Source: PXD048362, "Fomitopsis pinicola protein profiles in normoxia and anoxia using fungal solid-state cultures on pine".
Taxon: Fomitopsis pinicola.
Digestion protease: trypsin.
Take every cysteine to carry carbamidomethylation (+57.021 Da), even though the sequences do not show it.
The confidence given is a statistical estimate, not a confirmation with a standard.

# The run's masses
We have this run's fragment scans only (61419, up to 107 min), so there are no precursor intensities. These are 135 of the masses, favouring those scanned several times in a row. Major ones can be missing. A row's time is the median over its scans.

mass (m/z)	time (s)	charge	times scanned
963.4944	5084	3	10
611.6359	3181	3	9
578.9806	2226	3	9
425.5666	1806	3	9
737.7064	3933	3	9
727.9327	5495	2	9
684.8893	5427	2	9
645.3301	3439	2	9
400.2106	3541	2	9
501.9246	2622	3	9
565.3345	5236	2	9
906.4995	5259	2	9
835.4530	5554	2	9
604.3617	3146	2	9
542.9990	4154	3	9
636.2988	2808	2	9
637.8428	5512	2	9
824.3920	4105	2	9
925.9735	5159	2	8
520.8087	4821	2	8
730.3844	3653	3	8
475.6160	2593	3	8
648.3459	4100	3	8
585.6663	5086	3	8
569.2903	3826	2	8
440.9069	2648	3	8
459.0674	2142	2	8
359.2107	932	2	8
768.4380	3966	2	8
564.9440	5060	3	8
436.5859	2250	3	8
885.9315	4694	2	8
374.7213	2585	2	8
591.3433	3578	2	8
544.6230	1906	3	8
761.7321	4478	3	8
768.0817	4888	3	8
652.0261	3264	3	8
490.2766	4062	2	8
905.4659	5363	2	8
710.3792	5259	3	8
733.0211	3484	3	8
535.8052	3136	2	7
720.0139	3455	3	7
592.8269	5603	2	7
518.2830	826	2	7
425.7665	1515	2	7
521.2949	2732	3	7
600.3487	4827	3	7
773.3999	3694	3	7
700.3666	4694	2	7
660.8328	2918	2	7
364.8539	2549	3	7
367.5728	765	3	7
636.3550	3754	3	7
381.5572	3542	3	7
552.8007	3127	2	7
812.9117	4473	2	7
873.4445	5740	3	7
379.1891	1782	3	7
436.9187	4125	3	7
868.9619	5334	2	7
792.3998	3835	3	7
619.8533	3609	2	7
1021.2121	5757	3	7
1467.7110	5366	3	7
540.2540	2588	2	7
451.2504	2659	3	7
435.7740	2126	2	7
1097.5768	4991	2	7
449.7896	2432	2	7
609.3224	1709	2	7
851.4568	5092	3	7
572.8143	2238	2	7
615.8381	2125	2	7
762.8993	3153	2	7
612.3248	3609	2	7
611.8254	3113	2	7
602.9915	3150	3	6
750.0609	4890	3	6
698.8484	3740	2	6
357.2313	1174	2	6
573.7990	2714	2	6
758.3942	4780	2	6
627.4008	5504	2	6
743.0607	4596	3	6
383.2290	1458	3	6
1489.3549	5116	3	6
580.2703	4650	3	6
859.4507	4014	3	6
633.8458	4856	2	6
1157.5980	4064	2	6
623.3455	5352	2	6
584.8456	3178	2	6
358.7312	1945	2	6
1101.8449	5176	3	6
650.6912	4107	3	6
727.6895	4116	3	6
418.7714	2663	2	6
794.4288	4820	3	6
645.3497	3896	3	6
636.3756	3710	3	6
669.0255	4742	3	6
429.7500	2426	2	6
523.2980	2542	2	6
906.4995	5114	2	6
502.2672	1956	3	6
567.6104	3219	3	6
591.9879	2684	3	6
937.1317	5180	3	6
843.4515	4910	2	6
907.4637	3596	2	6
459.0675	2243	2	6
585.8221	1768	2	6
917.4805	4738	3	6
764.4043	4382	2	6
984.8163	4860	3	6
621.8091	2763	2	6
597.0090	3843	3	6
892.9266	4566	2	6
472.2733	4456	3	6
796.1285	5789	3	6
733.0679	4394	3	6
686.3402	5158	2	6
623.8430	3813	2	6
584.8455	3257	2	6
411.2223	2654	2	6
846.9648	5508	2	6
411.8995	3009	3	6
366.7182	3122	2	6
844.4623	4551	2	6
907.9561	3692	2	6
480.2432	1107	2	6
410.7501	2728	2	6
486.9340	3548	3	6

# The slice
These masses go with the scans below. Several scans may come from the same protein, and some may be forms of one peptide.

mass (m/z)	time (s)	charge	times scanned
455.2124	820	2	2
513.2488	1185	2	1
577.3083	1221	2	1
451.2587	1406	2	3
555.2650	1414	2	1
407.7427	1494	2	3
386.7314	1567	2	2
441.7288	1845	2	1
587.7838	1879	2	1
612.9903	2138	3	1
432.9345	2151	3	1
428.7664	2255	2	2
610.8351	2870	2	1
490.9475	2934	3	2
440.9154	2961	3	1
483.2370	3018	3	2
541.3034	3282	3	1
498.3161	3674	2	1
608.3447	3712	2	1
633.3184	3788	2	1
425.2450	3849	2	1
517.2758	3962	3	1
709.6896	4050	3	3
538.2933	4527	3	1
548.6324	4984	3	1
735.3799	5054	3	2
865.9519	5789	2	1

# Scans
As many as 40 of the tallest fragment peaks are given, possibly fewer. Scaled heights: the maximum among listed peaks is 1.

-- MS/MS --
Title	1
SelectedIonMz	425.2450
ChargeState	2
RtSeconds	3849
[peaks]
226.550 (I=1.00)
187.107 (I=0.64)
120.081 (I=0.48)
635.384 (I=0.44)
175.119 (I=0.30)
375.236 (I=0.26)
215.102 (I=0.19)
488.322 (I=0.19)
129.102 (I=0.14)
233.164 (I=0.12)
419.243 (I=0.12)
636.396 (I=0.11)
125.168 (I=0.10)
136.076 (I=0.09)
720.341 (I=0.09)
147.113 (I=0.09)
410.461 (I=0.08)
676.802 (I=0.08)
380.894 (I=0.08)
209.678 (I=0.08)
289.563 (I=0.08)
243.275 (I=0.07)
Assigned peaks:
y1 175.119
y3 375.236
y4 488.322
y5 635.384
b2 215.102
a2 187.107
immonium F 120.081
Assignment: DVFISLR
Estimated confidence: 0.80
Runners-up: none in contention

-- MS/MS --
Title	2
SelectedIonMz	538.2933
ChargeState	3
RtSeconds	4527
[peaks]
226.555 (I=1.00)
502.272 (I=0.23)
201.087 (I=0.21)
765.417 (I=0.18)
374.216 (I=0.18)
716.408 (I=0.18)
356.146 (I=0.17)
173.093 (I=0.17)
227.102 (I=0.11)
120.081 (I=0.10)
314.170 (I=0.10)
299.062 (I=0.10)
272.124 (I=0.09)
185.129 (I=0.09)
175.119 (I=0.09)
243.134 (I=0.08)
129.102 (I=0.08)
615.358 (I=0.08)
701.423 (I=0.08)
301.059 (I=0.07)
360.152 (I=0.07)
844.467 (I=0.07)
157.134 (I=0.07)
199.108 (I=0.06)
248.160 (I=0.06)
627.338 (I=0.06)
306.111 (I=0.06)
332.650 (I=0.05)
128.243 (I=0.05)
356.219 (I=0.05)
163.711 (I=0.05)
Assigned peaks:
y1 175.119
y4 374.216
y5 502.272
y6 615.358
y7 716.408
y8 844.467
b2 201.087
b3 272.124
b6 627.338
a2 173.093
internal EAL 314.170
internal LEL 356.219
Assignment: AEALELAAQTLQGAAR
Estimated confidence: 0.99
Runners-up: none in contention

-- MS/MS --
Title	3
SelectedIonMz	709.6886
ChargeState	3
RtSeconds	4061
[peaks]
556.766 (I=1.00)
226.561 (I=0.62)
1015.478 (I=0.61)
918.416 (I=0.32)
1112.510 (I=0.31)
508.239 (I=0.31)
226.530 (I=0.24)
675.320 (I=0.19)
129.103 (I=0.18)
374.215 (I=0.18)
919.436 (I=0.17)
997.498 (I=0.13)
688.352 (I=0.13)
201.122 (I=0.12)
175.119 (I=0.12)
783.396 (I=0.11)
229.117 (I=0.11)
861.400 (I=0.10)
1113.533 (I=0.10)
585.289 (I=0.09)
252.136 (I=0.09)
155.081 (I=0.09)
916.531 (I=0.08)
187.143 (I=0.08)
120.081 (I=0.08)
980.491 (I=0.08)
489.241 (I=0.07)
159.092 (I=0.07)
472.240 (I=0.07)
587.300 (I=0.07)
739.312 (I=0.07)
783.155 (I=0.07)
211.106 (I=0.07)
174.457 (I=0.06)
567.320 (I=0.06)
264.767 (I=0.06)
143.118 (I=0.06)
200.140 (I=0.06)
Assigned peaks:
y1 175.119
y3 374.215
y4 489.241
y5 675.320
y6 861.400
y7 918.416
y8 1015.478
y8++ 508.239
y9++ 556.766
b2 229.117
b2-H2O 211.106
b5-H2O 567.320
b7-H2O 783.396
a2 201.122
internal PG 155.081
immonium W 159.092
Assignment: EVVKEESLTPPGWWDQAR
Estimated confidence: 0.99
Runners-up: none in contention

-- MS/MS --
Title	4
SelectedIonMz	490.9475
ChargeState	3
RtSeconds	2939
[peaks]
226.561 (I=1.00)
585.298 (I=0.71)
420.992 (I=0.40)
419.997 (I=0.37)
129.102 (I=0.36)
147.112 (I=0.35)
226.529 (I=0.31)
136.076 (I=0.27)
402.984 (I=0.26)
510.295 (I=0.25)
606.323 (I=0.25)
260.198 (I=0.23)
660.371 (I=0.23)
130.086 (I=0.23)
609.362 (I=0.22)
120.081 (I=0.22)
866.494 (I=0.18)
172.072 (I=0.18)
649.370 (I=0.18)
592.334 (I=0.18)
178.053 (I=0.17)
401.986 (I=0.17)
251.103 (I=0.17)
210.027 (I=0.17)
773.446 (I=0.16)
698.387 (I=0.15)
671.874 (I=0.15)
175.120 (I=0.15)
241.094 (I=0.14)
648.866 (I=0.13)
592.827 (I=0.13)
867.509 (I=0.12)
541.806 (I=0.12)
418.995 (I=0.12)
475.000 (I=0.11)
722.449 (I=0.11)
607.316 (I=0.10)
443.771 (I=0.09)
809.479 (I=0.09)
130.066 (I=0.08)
Assigned peaks:
y1 147.112
y2 260.198
y5 660.371
y6 773.446
y7++ 443.771
b5 585.298
b6 698.387
b9++ 541.806
b10++ 606.323
y1-H2O 129.102
y1-NH3 130.086
Assignment: IRAEDILDRELK
Estimated confidence: 0.99
Runners-up: none in contention

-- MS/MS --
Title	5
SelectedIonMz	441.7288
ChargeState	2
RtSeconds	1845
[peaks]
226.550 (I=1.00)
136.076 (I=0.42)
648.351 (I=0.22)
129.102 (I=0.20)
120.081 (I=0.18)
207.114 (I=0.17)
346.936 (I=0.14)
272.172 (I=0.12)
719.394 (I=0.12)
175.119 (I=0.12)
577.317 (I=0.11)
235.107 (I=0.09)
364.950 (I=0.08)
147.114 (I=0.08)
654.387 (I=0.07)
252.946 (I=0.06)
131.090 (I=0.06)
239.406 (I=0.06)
Assigned peaks:
y1 175.119
y5 577.317
y6 648.351
y7 719.394
b2 235.107
a2 207.114
immonium Y 136.076
Assignment: YAATMLGR
Estimated confidence: 0.98
Runners-up: none in contention

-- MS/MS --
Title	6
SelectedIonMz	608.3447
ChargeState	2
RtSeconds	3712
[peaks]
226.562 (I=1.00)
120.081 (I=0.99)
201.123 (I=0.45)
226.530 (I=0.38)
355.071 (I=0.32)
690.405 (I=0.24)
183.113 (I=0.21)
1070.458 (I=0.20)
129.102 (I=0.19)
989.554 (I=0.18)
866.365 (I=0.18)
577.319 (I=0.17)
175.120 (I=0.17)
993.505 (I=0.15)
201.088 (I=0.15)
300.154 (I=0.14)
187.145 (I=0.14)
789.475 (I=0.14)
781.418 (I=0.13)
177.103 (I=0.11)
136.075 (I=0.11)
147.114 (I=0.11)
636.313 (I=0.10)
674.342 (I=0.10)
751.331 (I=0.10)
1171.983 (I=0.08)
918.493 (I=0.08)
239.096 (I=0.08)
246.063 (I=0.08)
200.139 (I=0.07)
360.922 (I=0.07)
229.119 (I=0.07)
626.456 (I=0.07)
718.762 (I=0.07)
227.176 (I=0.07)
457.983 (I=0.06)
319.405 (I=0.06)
Assigned peaks: none
Assignment: no reliable match

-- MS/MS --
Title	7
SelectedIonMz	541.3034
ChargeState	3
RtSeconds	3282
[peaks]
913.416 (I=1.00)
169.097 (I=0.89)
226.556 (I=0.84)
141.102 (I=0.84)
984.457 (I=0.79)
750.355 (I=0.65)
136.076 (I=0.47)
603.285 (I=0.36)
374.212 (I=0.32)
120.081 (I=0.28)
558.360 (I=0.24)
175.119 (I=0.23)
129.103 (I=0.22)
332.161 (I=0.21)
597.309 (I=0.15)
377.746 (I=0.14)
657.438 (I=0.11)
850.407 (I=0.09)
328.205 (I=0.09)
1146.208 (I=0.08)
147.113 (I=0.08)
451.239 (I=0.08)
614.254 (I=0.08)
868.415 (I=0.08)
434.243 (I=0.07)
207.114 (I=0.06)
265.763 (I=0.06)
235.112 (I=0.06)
Assigned peaks:
y1 147.113
y6 558.360
y7 657.438
y8++ 377.746
b4 434.243
b5 597.309
b8 868.415
y1-H2O 129.103
b8-H2O 850.407
immonium F 120.081
immonium Y 136.076
Assignment: KFGTYVDGPVAAGLVK
Estimated confidence: 0.90
Runners-up: none in contention

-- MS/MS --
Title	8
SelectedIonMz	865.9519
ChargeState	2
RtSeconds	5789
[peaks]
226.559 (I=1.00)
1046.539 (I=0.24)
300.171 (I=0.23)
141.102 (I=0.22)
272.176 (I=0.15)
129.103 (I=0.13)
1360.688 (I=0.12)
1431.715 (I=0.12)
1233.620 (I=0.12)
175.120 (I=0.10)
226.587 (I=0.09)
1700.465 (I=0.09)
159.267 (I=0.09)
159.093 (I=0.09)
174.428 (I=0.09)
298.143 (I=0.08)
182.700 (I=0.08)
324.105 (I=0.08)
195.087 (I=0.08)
Assigned peaks:
y10 1046.539
y13 1360.688
y14 1431.715
b2 300.171
y1-H2O 129.103
a2 272.176
immonium W 159.093
Assignment: IWAQSVEELAESLGAK
Estimated confidence: 0.60
Runners-up: none in contention

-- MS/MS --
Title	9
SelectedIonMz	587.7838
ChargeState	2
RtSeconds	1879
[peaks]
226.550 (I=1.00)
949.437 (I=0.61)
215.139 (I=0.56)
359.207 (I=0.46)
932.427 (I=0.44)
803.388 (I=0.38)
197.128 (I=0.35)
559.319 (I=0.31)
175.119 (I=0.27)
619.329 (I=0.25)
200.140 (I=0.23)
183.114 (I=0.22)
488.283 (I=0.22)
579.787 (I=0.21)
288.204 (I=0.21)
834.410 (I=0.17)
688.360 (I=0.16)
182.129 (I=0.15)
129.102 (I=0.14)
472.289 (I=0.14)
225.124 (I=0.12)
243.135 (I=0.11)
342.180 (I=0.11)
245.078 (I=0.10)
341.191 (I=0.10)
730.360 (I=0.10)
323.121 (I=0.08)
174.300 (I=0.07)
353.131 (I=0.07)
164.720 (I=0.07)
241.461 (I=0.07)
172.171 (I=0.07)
Assigned peaks:
y1 175.119
y3 359.207
y4 472.289
y5 559.319
y6 688.360
y7 803.388
y8 932.427
b2 243.135
y3-H2O 341.191
y3-NH3 342.180
b2-H2O 225.124
a2 215.139
internal ED 245.078
Assignment: ELEDESLPSR
Estimated confidence: 0.99
Runners-up: none in contention

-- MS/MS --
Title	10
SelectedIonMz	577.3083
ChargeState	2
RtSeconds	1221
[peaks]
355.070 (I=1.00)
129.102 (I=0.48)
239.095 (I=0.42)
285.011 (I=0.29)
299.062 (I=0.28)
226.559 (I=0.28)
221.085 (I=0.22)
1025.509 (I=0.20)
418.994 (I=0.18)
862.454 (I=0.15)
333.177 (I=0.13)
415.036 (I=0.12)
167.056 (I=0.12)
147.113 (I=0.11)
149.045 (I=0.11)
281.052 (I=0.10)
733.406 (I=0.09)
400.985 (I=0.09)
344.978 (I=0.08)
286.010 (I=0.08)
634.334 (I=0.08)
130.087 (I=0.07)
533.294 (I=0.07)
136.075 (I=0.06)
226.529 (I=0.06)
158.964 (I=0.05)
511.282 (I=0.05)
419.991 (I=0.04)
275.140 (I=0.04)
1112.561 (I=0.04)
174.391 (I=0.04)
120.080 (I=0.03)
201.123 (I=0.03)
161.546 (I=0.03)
Assigned peaks:
y1 147.113
y3 333.177
y5 533.294
y6 634.334
y7 733.406
y8 862.454
y9 1025.509
y1-H2O 129.102
y1-NH3 130.087
b2-NH3 275.140
immonium Y 136.075
Assignment: KYEVTSIGEK
Estimated confidence: 0.99
Runners-up: none in contention

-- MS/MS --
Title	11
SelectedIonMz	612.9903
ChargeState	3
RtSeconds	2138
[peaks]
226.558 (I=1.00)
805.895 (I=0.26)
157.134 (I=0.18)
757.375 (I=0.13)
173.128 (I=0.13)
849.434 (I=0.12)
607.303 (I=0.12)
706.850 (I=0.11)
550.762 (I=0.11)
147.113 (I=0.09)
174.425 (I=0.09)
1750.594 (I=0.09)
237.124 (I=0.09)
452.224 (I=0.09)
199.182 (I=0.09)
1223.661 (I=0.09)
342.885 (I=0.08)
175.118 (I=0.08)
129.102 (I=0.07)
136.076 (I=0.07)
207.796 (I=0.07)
Assigned peaks:
y1 175.118
y11++ 550.762
y12++ 607.303
y14++ 706.850
y15++ 757.375
y16++ 805.895
a2 199.182
Assignment: IIPTAQIGDGDAARGPER
Estimated confidence: 0.90
Runners-up: none in contention

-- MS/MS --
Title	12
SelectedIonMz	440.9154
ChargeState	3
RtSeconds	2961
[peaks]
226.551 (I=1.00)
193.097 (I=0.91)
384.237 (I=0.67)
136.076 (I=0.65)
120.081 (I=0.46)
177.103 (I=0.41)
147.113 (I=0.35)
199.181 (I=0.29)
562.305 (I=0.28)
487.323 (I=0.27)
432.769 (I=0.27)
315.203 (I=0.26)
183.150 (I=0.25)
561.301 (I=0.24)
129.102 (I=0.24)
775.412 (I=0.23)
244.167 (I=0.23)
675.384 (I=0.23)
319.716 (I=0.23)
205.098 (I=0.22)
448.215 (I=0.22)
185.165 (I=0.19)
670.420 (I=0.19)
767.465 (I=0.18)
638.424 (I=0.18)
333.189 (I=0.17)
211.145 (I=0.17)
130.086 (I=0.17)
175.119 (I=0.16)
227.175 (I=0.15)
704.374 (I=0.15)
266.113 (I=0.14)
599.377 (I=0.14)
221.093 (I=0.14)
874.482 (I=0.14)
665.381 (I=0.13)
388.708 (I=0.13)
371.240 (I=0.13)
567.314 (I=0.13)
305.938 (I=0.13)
Assigned peaks:
y1 147.113
y5 567.314
y6 704.374
y7 775.412
y8 874.482
b2 221.093
y1-H2O 129.102
y1-NH3 130.086
a2 193.097
immonium F 120.081
immonium Y 136.076
Assignment: GYLLVAHTAFTK
Estimated confidence: 0.99
Runners-up: none in contention

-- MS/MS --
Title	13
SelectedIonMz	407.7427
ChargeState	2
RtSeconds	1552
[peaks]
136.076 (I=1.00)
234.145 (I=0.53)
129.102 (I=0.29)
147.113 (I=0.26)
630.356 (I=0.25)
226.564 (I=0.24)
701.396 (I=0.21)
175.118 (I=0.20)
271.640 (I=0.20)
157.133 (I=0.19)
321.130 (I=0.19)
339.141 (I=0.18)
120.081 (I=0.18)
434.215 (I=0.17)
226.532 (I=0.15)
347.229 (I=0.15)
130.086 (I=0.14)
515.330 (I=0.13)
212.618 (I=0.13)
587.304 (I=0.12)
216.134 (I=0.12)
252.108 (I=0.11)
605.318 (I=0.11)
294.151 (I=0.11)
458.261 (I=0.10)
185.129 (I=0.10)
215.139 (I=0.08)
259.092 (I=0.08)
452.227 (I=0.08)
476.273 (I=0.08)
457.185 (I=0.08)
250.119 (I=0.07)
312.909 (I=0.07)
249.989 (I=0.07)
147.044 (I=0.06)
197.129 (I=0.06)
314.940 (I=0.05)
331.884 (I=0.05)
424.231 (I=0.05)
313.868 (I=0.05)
Assigned peaks:
y1 175.118
y4 515.330
y5 630.356
y6 701.396
b2 185.129
a2 157.133
Assignment: LADQVLR
Estimated confidence: 0.70
Runners-up: none in contention
Probably mixed in: GGHSIYEEISK (3+, m/z 407.20): y1 147.113, y2 234.145, b3 252.108, b4 339.141, y3 347.229, b5 452.227, y4 476.273, y5 605.318

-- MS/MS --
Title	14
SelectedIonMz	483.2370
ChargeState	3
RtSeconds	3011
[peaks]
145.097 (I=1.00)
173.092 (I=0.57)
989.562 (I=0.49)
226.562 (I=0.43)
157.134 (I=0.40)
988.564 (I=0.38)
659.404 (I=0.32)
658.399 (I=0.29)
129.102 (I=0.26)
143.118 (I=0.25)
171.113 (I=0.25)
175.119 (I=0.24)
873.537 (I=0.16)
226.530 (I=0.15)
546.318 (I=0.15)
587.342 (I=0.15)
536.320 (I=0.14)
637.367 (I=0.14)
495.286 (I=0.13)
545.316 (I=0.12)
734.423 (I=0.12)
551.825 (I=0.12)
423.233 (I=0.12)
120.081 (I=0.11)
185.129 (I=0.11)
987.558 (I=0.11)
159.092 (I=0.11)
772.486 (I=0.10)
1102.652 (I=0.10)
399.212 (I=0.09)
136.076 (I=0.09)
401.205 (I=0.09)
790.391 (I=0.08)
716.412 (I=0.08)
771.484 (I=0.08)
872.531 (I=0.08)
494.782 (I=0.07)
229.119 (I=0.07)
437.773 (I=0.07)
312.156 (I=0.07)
Assigned peaks:
y1 175.119
y3 399.212
y6 790.391
immonium Y 136.076
immonium W 159.092
Assignment: EGTWALEYVHSR
Estimated confidence: 0.90
Runners-up: none in contention

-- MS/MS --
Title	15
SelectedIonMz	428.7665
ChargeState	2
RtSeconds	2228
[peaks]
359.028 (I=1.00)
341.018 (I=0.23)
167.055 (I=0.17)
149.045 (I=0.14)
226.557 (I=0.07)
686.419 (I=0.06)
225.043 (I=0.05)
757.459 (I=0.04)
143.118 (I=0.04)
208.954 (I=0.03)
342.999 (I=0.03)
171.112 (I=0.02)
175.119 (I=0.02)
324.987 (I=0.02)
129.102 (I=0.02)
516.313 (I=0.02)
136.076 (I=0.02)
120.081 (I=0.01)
Assigned peaks:
y1 175.119
y4 516.313
y6 686.419
y7 757.459
b2 171.112
a2 143.118
Assignment: VAGLVIER
Estimated confidence: 0.80
Runners-up: GLGLEIVR 0.05

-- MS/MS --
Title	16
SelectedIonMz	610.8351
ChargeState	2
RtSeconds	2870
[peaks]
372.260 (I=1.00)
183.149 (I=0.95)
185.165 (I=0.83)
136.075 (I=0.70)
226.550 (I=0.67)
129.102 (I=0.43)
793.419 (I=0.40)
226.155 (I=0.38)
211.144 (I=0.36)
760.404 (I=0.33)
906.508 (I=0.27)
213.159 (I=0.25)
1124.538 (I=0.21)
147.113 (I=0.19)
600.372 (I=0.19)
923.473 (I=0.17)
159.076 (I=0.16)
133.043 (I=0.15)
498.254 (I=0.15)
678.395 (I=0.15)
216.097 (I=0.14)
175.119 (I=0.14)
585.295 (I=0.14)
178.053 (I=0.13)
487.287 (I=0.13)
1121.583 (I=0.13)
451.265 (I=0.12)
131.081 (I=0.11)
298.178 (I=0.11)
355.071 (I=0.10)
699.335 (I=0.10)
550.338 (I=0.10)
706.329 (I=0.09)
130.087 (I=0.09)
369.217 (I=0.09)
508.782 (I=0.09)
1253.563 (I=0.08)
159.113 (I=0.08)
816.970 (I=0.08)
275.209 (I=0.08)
Assigned peaks:
y1 175.119
y3 451.265
y4 550.338
y5 678.395
y6 793.419
y7 906.508
y9 1121.583
y8-H2O++ 508.782
a2 159.113
immonium Y 136.075
Assignment: VSQLDQVYIR
Estimated confidence: 0.99
Runners-up: none in contention

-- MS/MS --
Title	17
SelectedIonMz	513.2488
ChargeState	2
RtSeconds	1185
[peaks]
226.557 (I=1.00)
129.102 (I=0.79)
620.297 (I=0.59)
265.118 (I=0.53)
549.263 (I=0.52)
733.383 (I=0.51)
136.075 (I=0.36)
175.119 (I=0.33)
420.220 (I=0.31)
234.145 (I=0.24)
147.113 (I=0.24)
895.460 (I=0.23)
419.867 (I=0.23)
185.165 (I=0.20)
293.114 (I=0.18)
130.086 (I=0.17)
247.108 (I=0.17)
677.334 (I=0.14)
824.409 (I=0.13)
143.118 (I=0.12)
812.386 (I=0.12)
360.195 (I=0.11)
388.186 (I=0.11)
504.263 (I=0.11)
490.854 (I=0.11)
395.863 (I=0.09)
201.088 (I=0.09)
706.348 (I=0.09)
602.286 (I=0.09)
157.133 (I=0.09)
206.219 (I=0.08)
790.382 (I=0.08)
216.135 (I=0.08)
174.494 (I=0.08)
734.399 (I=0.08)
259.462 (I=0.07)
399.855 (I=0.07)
Assigned peaks:
y1 175.119
y4 420.220
y5 549.263
y6 620.297
y7 733.383
b2 293.114
y6-H2O 602.286
b3-H2O 388.186
a2 265.118
internal AE 201.088
immonium Y 136.075
Assignment: EYLAESSAR
Estimated confidence: 0.99
Runners-up: none in contention

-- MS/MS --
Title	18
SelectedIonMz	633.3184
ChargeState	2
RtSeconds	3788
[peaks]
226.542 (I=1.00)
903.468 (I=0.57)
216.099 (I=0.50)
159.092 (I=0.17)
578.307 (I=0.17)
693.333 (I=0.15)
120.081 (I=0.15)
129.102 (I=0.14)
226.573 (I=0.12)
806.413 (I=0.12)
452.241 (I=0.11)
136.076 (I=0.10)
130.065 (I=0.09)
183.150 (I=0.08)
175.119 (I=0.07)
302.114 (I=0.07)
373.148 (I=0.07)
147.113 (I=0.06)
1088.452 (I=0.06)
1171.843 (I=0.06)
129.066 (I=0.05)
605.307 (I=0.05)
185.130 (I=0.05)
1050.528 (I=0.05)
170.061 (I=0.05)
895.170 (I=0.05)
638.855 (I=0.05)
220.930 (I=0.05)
Assigned peaks:
y1 175.119
y6 578.307
y7 693.333
y8 806.413
y9 903.468
y9++ 452.241
y10 1050.528
b2 216.099
internal GA 129.066
immonium F 120.081
Assignment: TNFPLDGGAFAR
Estimated confidence: 0.99
Runners-up: none in contention

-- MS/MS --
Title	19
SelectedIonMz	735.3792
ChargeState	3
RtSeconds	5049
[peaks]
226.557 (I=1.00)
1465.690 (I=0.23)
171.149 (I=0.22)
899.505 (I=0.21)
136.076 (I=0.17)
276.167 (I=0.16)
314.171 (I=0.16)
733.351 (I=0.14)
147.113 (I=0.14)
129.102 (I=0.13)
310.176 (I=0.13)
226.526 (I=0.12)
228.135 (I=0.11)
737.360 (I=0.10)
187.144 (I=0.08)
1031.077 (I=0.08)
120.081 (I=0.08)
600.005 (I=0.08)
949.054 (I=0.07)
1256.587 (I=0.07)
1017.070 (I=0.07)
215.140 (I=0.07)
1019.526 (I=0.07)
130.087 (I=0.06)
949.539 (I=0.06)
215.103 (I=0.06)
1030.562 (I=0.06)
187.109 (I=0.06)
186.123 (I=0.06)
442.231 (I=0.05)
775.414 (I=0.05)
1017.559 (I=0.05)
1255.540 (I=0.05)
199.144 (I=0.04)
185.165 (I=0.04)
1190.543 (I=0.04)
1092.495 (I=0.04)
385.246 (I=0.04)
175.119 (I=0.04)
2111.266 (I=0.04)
Assigned peaks:
y1 175.119
y2 276.167
y8 1092.495
y11 1465.690
y11++ 733.351
b2 199.144
b3 314.171
a2 171.149
internal DVLN 442.231
immonium Y 136.076
Assignment: VVDVLNVPLYEEWKEDTR
Estimated confidence: 0.90
Runners-up: none in contention

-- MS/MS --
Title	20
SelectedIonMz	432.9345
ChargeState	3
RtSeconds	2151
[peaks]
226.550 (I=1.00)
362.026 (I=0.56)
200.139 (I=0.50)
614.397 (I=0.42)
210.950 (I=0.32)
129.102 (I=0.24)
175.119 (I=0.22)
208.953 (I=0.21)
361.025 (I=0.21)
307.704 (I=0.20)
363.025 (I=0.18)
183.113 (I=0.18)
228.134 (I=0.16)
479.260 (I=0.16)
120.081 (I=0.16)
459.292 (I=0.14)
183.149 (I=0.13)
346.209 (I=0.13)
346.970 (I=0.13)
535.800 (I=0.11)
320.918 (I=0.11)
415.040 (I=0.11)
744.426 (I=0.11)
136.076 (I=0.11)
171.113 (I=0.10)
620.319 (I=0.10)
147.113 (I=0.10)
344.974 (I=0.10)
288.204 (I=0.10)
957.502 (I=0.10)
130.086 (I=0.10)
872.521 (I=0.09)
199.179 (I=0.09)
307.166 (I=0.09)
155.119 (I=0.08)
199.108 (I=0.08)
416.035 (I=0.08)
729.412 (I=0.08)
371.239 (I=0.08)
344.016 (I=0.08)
Assigned peaks:
y1 147.113
y3 346.209
y4 459.292
y7 744.426
y8 872.521
b2 199.108
y1-H2O 129.102
y1-NH3 130.086
a2 171.113
Assignment: TPILKDGIIAQK
Estimated confidence: 0.90
Runners-up: none in contention

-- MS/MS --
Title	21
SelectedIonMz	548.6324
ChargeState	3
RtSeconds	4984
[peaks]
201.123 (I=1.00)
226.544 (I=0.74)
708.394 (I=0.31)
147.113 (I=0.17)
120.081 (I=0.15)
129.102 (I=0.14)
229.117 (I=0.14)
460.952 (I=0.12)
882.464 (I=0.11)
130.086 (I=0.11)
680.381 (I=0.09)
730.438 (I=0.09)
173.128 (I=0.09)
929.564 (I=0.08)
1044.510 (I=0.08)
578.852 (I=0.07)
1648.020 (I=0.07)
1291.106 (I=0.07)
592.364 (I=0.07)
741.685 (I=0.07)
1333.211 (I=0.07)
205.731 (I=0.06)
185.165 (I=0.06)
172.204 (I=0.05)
Assigned peaks:
y1 147.113
y6 730.438
y8 929.564
y11++ 578.852
y14++ 708.394
b2 229.117
y1-H2O 129.102
y1-NH3 130.086
a2 201.123
Assignment: DLGSDGGLAKVEELLK
Estimated confidence: 0.90
Runners-up: none in contention

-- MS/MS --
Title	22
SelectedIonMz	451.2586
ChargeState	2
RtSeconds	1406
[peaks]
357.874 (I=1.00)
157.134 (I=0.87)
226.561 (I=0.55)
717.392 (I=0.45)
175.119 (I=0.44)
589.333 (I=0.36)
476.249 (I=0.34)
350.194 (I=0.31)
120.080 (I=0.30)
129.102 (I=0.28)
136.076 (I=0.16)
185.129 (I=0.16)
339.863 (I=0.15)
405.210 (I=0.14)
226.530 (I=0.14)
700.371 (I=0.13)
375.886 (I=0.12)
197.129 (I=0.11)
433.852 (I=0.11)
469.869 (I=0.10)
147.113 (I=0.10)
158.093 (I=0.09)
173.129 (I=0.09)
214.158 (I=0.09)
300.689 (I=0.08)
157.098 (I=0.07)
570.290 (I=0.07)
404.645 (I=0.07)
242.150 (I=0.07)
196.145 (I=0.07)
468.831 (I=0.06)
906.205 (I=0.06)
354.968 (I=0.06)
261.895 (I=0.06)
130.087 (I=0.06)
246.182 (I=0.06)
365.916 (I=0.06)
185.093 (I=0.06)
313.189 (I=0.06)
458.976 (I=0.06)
Assigned peaks:
y1 175.119
y3 405.210
y4 476.249
y5 589.333
y6 717.392
b2 185.129
b3 313.189
y1-NH3 158.093
y6-NH3 700.371
y6-H2O++ 350.194
a2 157.134
internal IQ 242.150
Assignment: AIQIATER
Estimated confidence: 0.99
Runners-up: none in contention

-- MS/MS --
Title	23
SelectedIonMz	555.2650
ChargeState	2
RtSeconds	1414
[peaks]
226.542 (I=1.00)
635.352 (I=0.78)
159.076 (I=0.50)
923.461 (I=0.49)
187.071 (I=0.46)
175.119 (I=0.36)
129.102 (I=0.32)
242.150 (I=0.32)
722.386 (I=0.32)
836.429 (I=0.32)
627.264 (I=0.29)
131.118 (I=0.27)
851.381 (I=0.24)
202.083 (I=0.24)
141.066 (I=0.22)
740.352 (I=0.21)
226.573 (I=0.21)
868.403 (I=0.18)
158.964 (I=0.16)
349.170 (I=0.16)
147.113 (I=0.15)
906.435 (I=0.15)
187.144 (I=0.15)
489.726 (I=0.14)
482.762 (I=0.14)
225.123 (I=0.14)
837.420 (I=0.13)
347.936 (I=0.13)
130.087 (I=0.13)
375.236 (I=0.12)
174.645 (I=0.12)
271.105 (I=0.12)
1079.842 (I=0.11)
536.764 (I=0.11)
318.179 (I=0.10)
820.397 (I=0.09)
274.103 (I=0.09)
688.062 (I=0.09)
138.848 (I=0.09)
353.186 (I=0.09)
Assigned peaks:
y1 175.119
y3 375.236
y5 635.352
y5++ 318.179
y6 722.386
y7 836.429
y8 923.461
b2 187.071
b3 274.103
y6-NH3++ 353.186
y8-NH3 906.435
a2 159.076
internal SN 202.083
Assignment: GESNSPYSIR
Estimated confidence: 0.99
Runners-up: none in contention

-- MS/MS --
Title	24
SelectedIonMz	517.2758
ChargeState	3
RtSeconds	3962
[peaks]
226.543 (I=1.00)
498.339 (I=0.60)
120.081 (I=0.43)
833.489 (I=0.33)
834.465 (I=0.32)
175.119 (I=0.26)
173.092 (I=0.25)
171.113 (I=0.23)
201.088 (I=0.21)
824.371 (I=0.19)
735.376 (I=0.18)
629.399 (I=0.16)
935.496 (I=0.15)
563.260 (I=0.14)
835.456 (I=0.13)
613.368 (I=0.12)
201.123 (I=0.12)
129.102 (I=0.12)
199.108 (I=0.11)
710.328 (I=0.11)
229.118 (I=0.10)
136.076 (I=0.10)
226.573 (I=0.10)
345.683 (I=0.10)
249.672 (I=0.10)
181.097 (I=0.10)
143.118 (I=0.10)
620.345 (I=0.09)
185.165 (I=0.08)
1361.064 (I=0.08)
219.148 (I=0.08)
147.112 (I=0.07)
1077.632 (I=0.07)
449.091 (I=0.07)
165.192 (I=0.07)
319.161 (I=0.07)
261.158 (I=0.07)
Assigned peaks:
y1 175.119
y4 498.339
y4++ 249.672
y5 613.368
b5 563.260
b6 710.328
b7 824.371
immonium F 120.081
immonium Y 136.076
Assignment: GREGYFNIDPILR
Estimated confidence: 0.99
Runners-up: none in contention

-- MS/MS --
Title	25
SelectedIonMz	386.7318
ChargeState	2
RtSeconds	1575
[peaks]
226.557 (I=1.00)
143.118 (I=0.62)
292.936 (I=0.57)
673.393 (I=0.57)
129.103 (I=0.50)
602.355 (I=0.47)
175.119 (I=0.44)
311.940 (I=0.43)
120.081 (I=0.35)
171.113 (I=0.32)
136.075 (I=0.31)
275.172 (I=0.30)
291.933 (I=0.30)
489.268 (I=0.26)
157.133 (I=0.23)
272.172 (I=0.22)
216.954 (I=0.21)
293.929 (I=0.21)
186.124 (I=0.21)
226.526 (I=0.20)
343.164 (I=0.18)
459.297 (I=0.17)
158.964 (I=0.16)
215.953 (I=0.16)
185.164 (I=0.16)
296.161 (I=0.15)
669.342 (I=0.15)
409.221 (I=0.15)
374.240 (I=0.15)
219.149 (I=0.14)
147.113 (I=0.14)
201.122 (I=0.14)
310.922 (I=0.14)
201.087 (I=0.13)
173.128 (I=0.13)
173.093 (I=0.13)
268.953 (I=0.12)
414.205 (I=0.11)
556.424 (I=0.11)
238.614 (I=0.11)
Assigned peaks:
y1 147.113
y3 374.240
y4 489.268
y5 602.355
y6 673.393
b2 171.113
y1-H2O 129.103
a2 143.118
internal LDN 343.164
Assignment: VALDNIK
Estimated confidence: 0.95
Runners-up: none in contention

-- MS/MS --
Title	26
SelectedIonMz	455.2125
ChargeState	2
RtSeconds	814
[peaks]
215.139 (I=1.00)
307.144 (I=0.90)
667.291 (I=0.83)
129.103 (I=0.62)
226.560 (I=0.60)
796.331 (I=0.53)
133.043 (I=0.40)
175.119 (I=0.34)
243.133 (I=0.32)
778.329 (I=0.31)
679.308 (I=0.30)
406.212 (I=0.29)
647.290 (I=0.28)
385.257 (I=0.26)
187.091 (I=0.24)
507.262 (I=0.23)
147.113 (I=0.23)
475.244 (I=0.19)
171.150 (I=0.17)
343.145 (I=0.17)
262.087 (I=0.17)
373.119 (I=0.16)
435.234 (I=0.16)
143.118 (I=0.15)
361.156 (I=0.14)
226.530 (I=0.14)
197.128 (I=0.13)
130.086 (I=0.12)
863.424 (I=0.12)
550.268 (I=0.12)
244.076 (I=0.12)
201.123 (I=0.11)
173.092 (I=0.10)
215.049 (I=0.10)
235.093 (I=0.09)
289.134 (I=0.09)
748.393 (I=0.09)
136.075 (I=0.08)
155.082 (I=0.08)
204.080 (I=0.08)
Assigned peaks:
y1 147.113
y2 307.144
y3 406.212
y4 507.262
y5 667.291
y6 796.331
b2 243.133
y1-H2O 129.103
y1-NH3 130.086
y2-H2O 289.134
y6-H2O 778.329
a2 215.139
internal TV 201.123
internal CT-H2O 244.076
internal CT 262.087
internal CTV-H2O 343.145
internal CTV 361.156
immonium C(cam) 133.043
Assignment: LECTVCK
Estimated confidence: 0.99
Runners-up: none in contention

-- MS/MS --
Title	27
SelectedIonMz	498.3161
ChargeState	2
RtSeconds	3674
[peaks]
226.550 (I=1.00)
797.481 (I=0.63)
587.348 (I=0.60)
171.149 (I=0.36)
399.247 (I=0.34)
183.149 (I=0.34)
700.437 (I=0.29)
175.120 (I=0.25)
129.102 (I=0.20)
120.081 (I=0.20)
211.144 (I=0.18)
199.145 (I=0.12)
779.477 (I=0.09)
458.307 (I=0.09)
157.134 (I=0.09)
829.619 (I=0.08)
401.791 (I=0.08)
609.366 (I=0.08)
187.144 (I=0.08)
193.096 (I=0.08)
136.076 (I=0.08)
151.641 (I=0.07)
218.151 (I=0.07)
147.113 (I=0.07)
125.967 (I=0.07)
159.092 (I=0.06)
Assigned peaks:
y1 175.120
y4 458.307
y5 587.348
y6 700.437
y7 797.481
y7++ 399.247
b2 199.145
b6 609.366
y7-H2O 779.477
a2 171.149
internal PL-CO 183.149
internal PL 211.144
Assignment: VVPLEAIVR
Estimated confidence: 0.99
Runners-up: none in contention

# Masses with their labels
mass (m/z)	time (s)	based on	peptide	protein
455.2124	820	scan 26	LECTVCK	Large ribosomal subunit protein eL42 (A0A165PL91)
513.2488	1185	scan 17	EYLAESSAR	Glycogen debranching enzyme (S8FR05)
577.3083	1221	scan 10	KYEVTSIGEK	Glycogen debranching enzyme (S8FR05)
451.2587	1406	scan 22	AIQIATER	Pyrroline-5-carboxylate reductase (S8ETQ1)
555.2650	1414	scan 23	GESNSPYSIR	Glycogen debranching enzyme (S8FR05)
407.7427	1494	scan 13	LADQVLR (uncertain)	Glycogen debranching enzyme (S8FR05), if the peptide is right
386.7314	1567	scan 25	VALDNIK	Glycogen debranching enzyme (S8FR05)
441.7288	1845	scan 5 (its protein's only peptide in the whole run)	YAATMLGR	Heme haloperoxidase family profile domain-containing protein (S8FKR1) (rests on one peptide)
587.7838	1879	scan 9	ELEDESLPSR	Pyrroline-5-carboxylate reductase (S8ETQ1)
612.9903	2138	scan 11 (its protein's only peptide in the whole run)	IIPTAQIGDGDAARGPER	TFIIS N-terminal domain-containing protein (S8E8T5) (rests on one peptide)
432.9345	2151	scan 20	TPILKDGIIAQK	Glycogen debranching enzyme (S8FR05)
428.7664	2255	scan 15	VAGLVIER (uncertain)	FAD/NAD-binding domain-containing protein (S8FA24), if the peptide is right
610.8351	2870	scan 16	VSQLDQVYIR	Small nuclear ribonucleoprotein Sm D3 (S8EK52)
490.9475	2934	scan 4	IRAEDILDRELK	Uncharacterized protein (S8DQ39)
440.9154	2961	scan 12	GYLLVAHTAFTK	Glycogen debranching enzyme (S8FR05)
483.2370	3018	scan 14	EGTWALEYVHSR	Glycogen debranching enzyme (S8FR05)
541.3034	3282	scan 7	KFGTYVDGPVAAGLVK	Glycogen debranching enzyme (S8FR05)
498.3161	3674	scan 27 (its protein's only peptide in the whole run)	VVPLEAIVR	Phosphoribosylaminoimidazole-succinocarboxamide synthase (S8E7J6) (rests on one peptide)
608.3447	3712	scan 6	unknown	-
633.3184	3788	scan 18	TNFPLDGGAFAR	Glycogen debranching enzyme (S8FR05)
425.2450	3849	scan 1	DVFISLR (uncertain)	Glycogen debranching enzyme (S8FR05), if the peptide is right
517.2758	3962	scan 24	GREGYFNIDPILR	Glycogen debranching enzyme (S8FR05)
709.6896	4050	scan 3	EVVKEESLTPPGWWDQAR	Uncharacterized protein (S8DQ39)
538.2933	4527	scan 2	AEALELAAQTLQGAAR	Pyrroline-5-carboxylate reductase (S8ETQ1)
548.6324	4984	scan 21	DLGSDGGLAKVEELLK	Glycogen debranching enzyme (S8FR05)
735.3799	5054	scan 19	VVDVLNVPLYEEWKEDTR	Glycogen debranching enzyme (S8FR05)
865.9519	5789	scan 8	IWAQSVEELAESLGAK (uncertain)	FAD/NAD-binding domain-containing protein (S8FA24), if the peptide is right

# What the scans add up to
- Scans 2, 9 and 22: 3 peptides of Pyrroline-5-carboxylate reductase (FOMPIDRAFT_1155032, S8ETQ1, Fomitopsis schrenkii). These scans cover residues 51-60, 240-255 and 297-304 of its 314 residues.
- Scans 3 and 4: 2 peptides of Uncharacterized protein (FOMPIDRAFT_1026069, S8DQ39, Fomitopsis schrenkii). These scans cover residues 141-170 of its 353 residues.
- Scans 7, 10, 12, 14, 17, 18, 19, 20, 21, 23, 24 and 25: 12 peptides of Glycogen debranching enzyme (FOMPIDRAFT_128035, S8FR05, Fomitopsis schrenkii). These scans cover residues 30-41, 86-98, 103-114, 148-156, 170-179, 195-210, 359-374, 394-418, 707-716, 762-773 and 947-958 of its 1523 residues. Scans 1 and 13 may belong here too.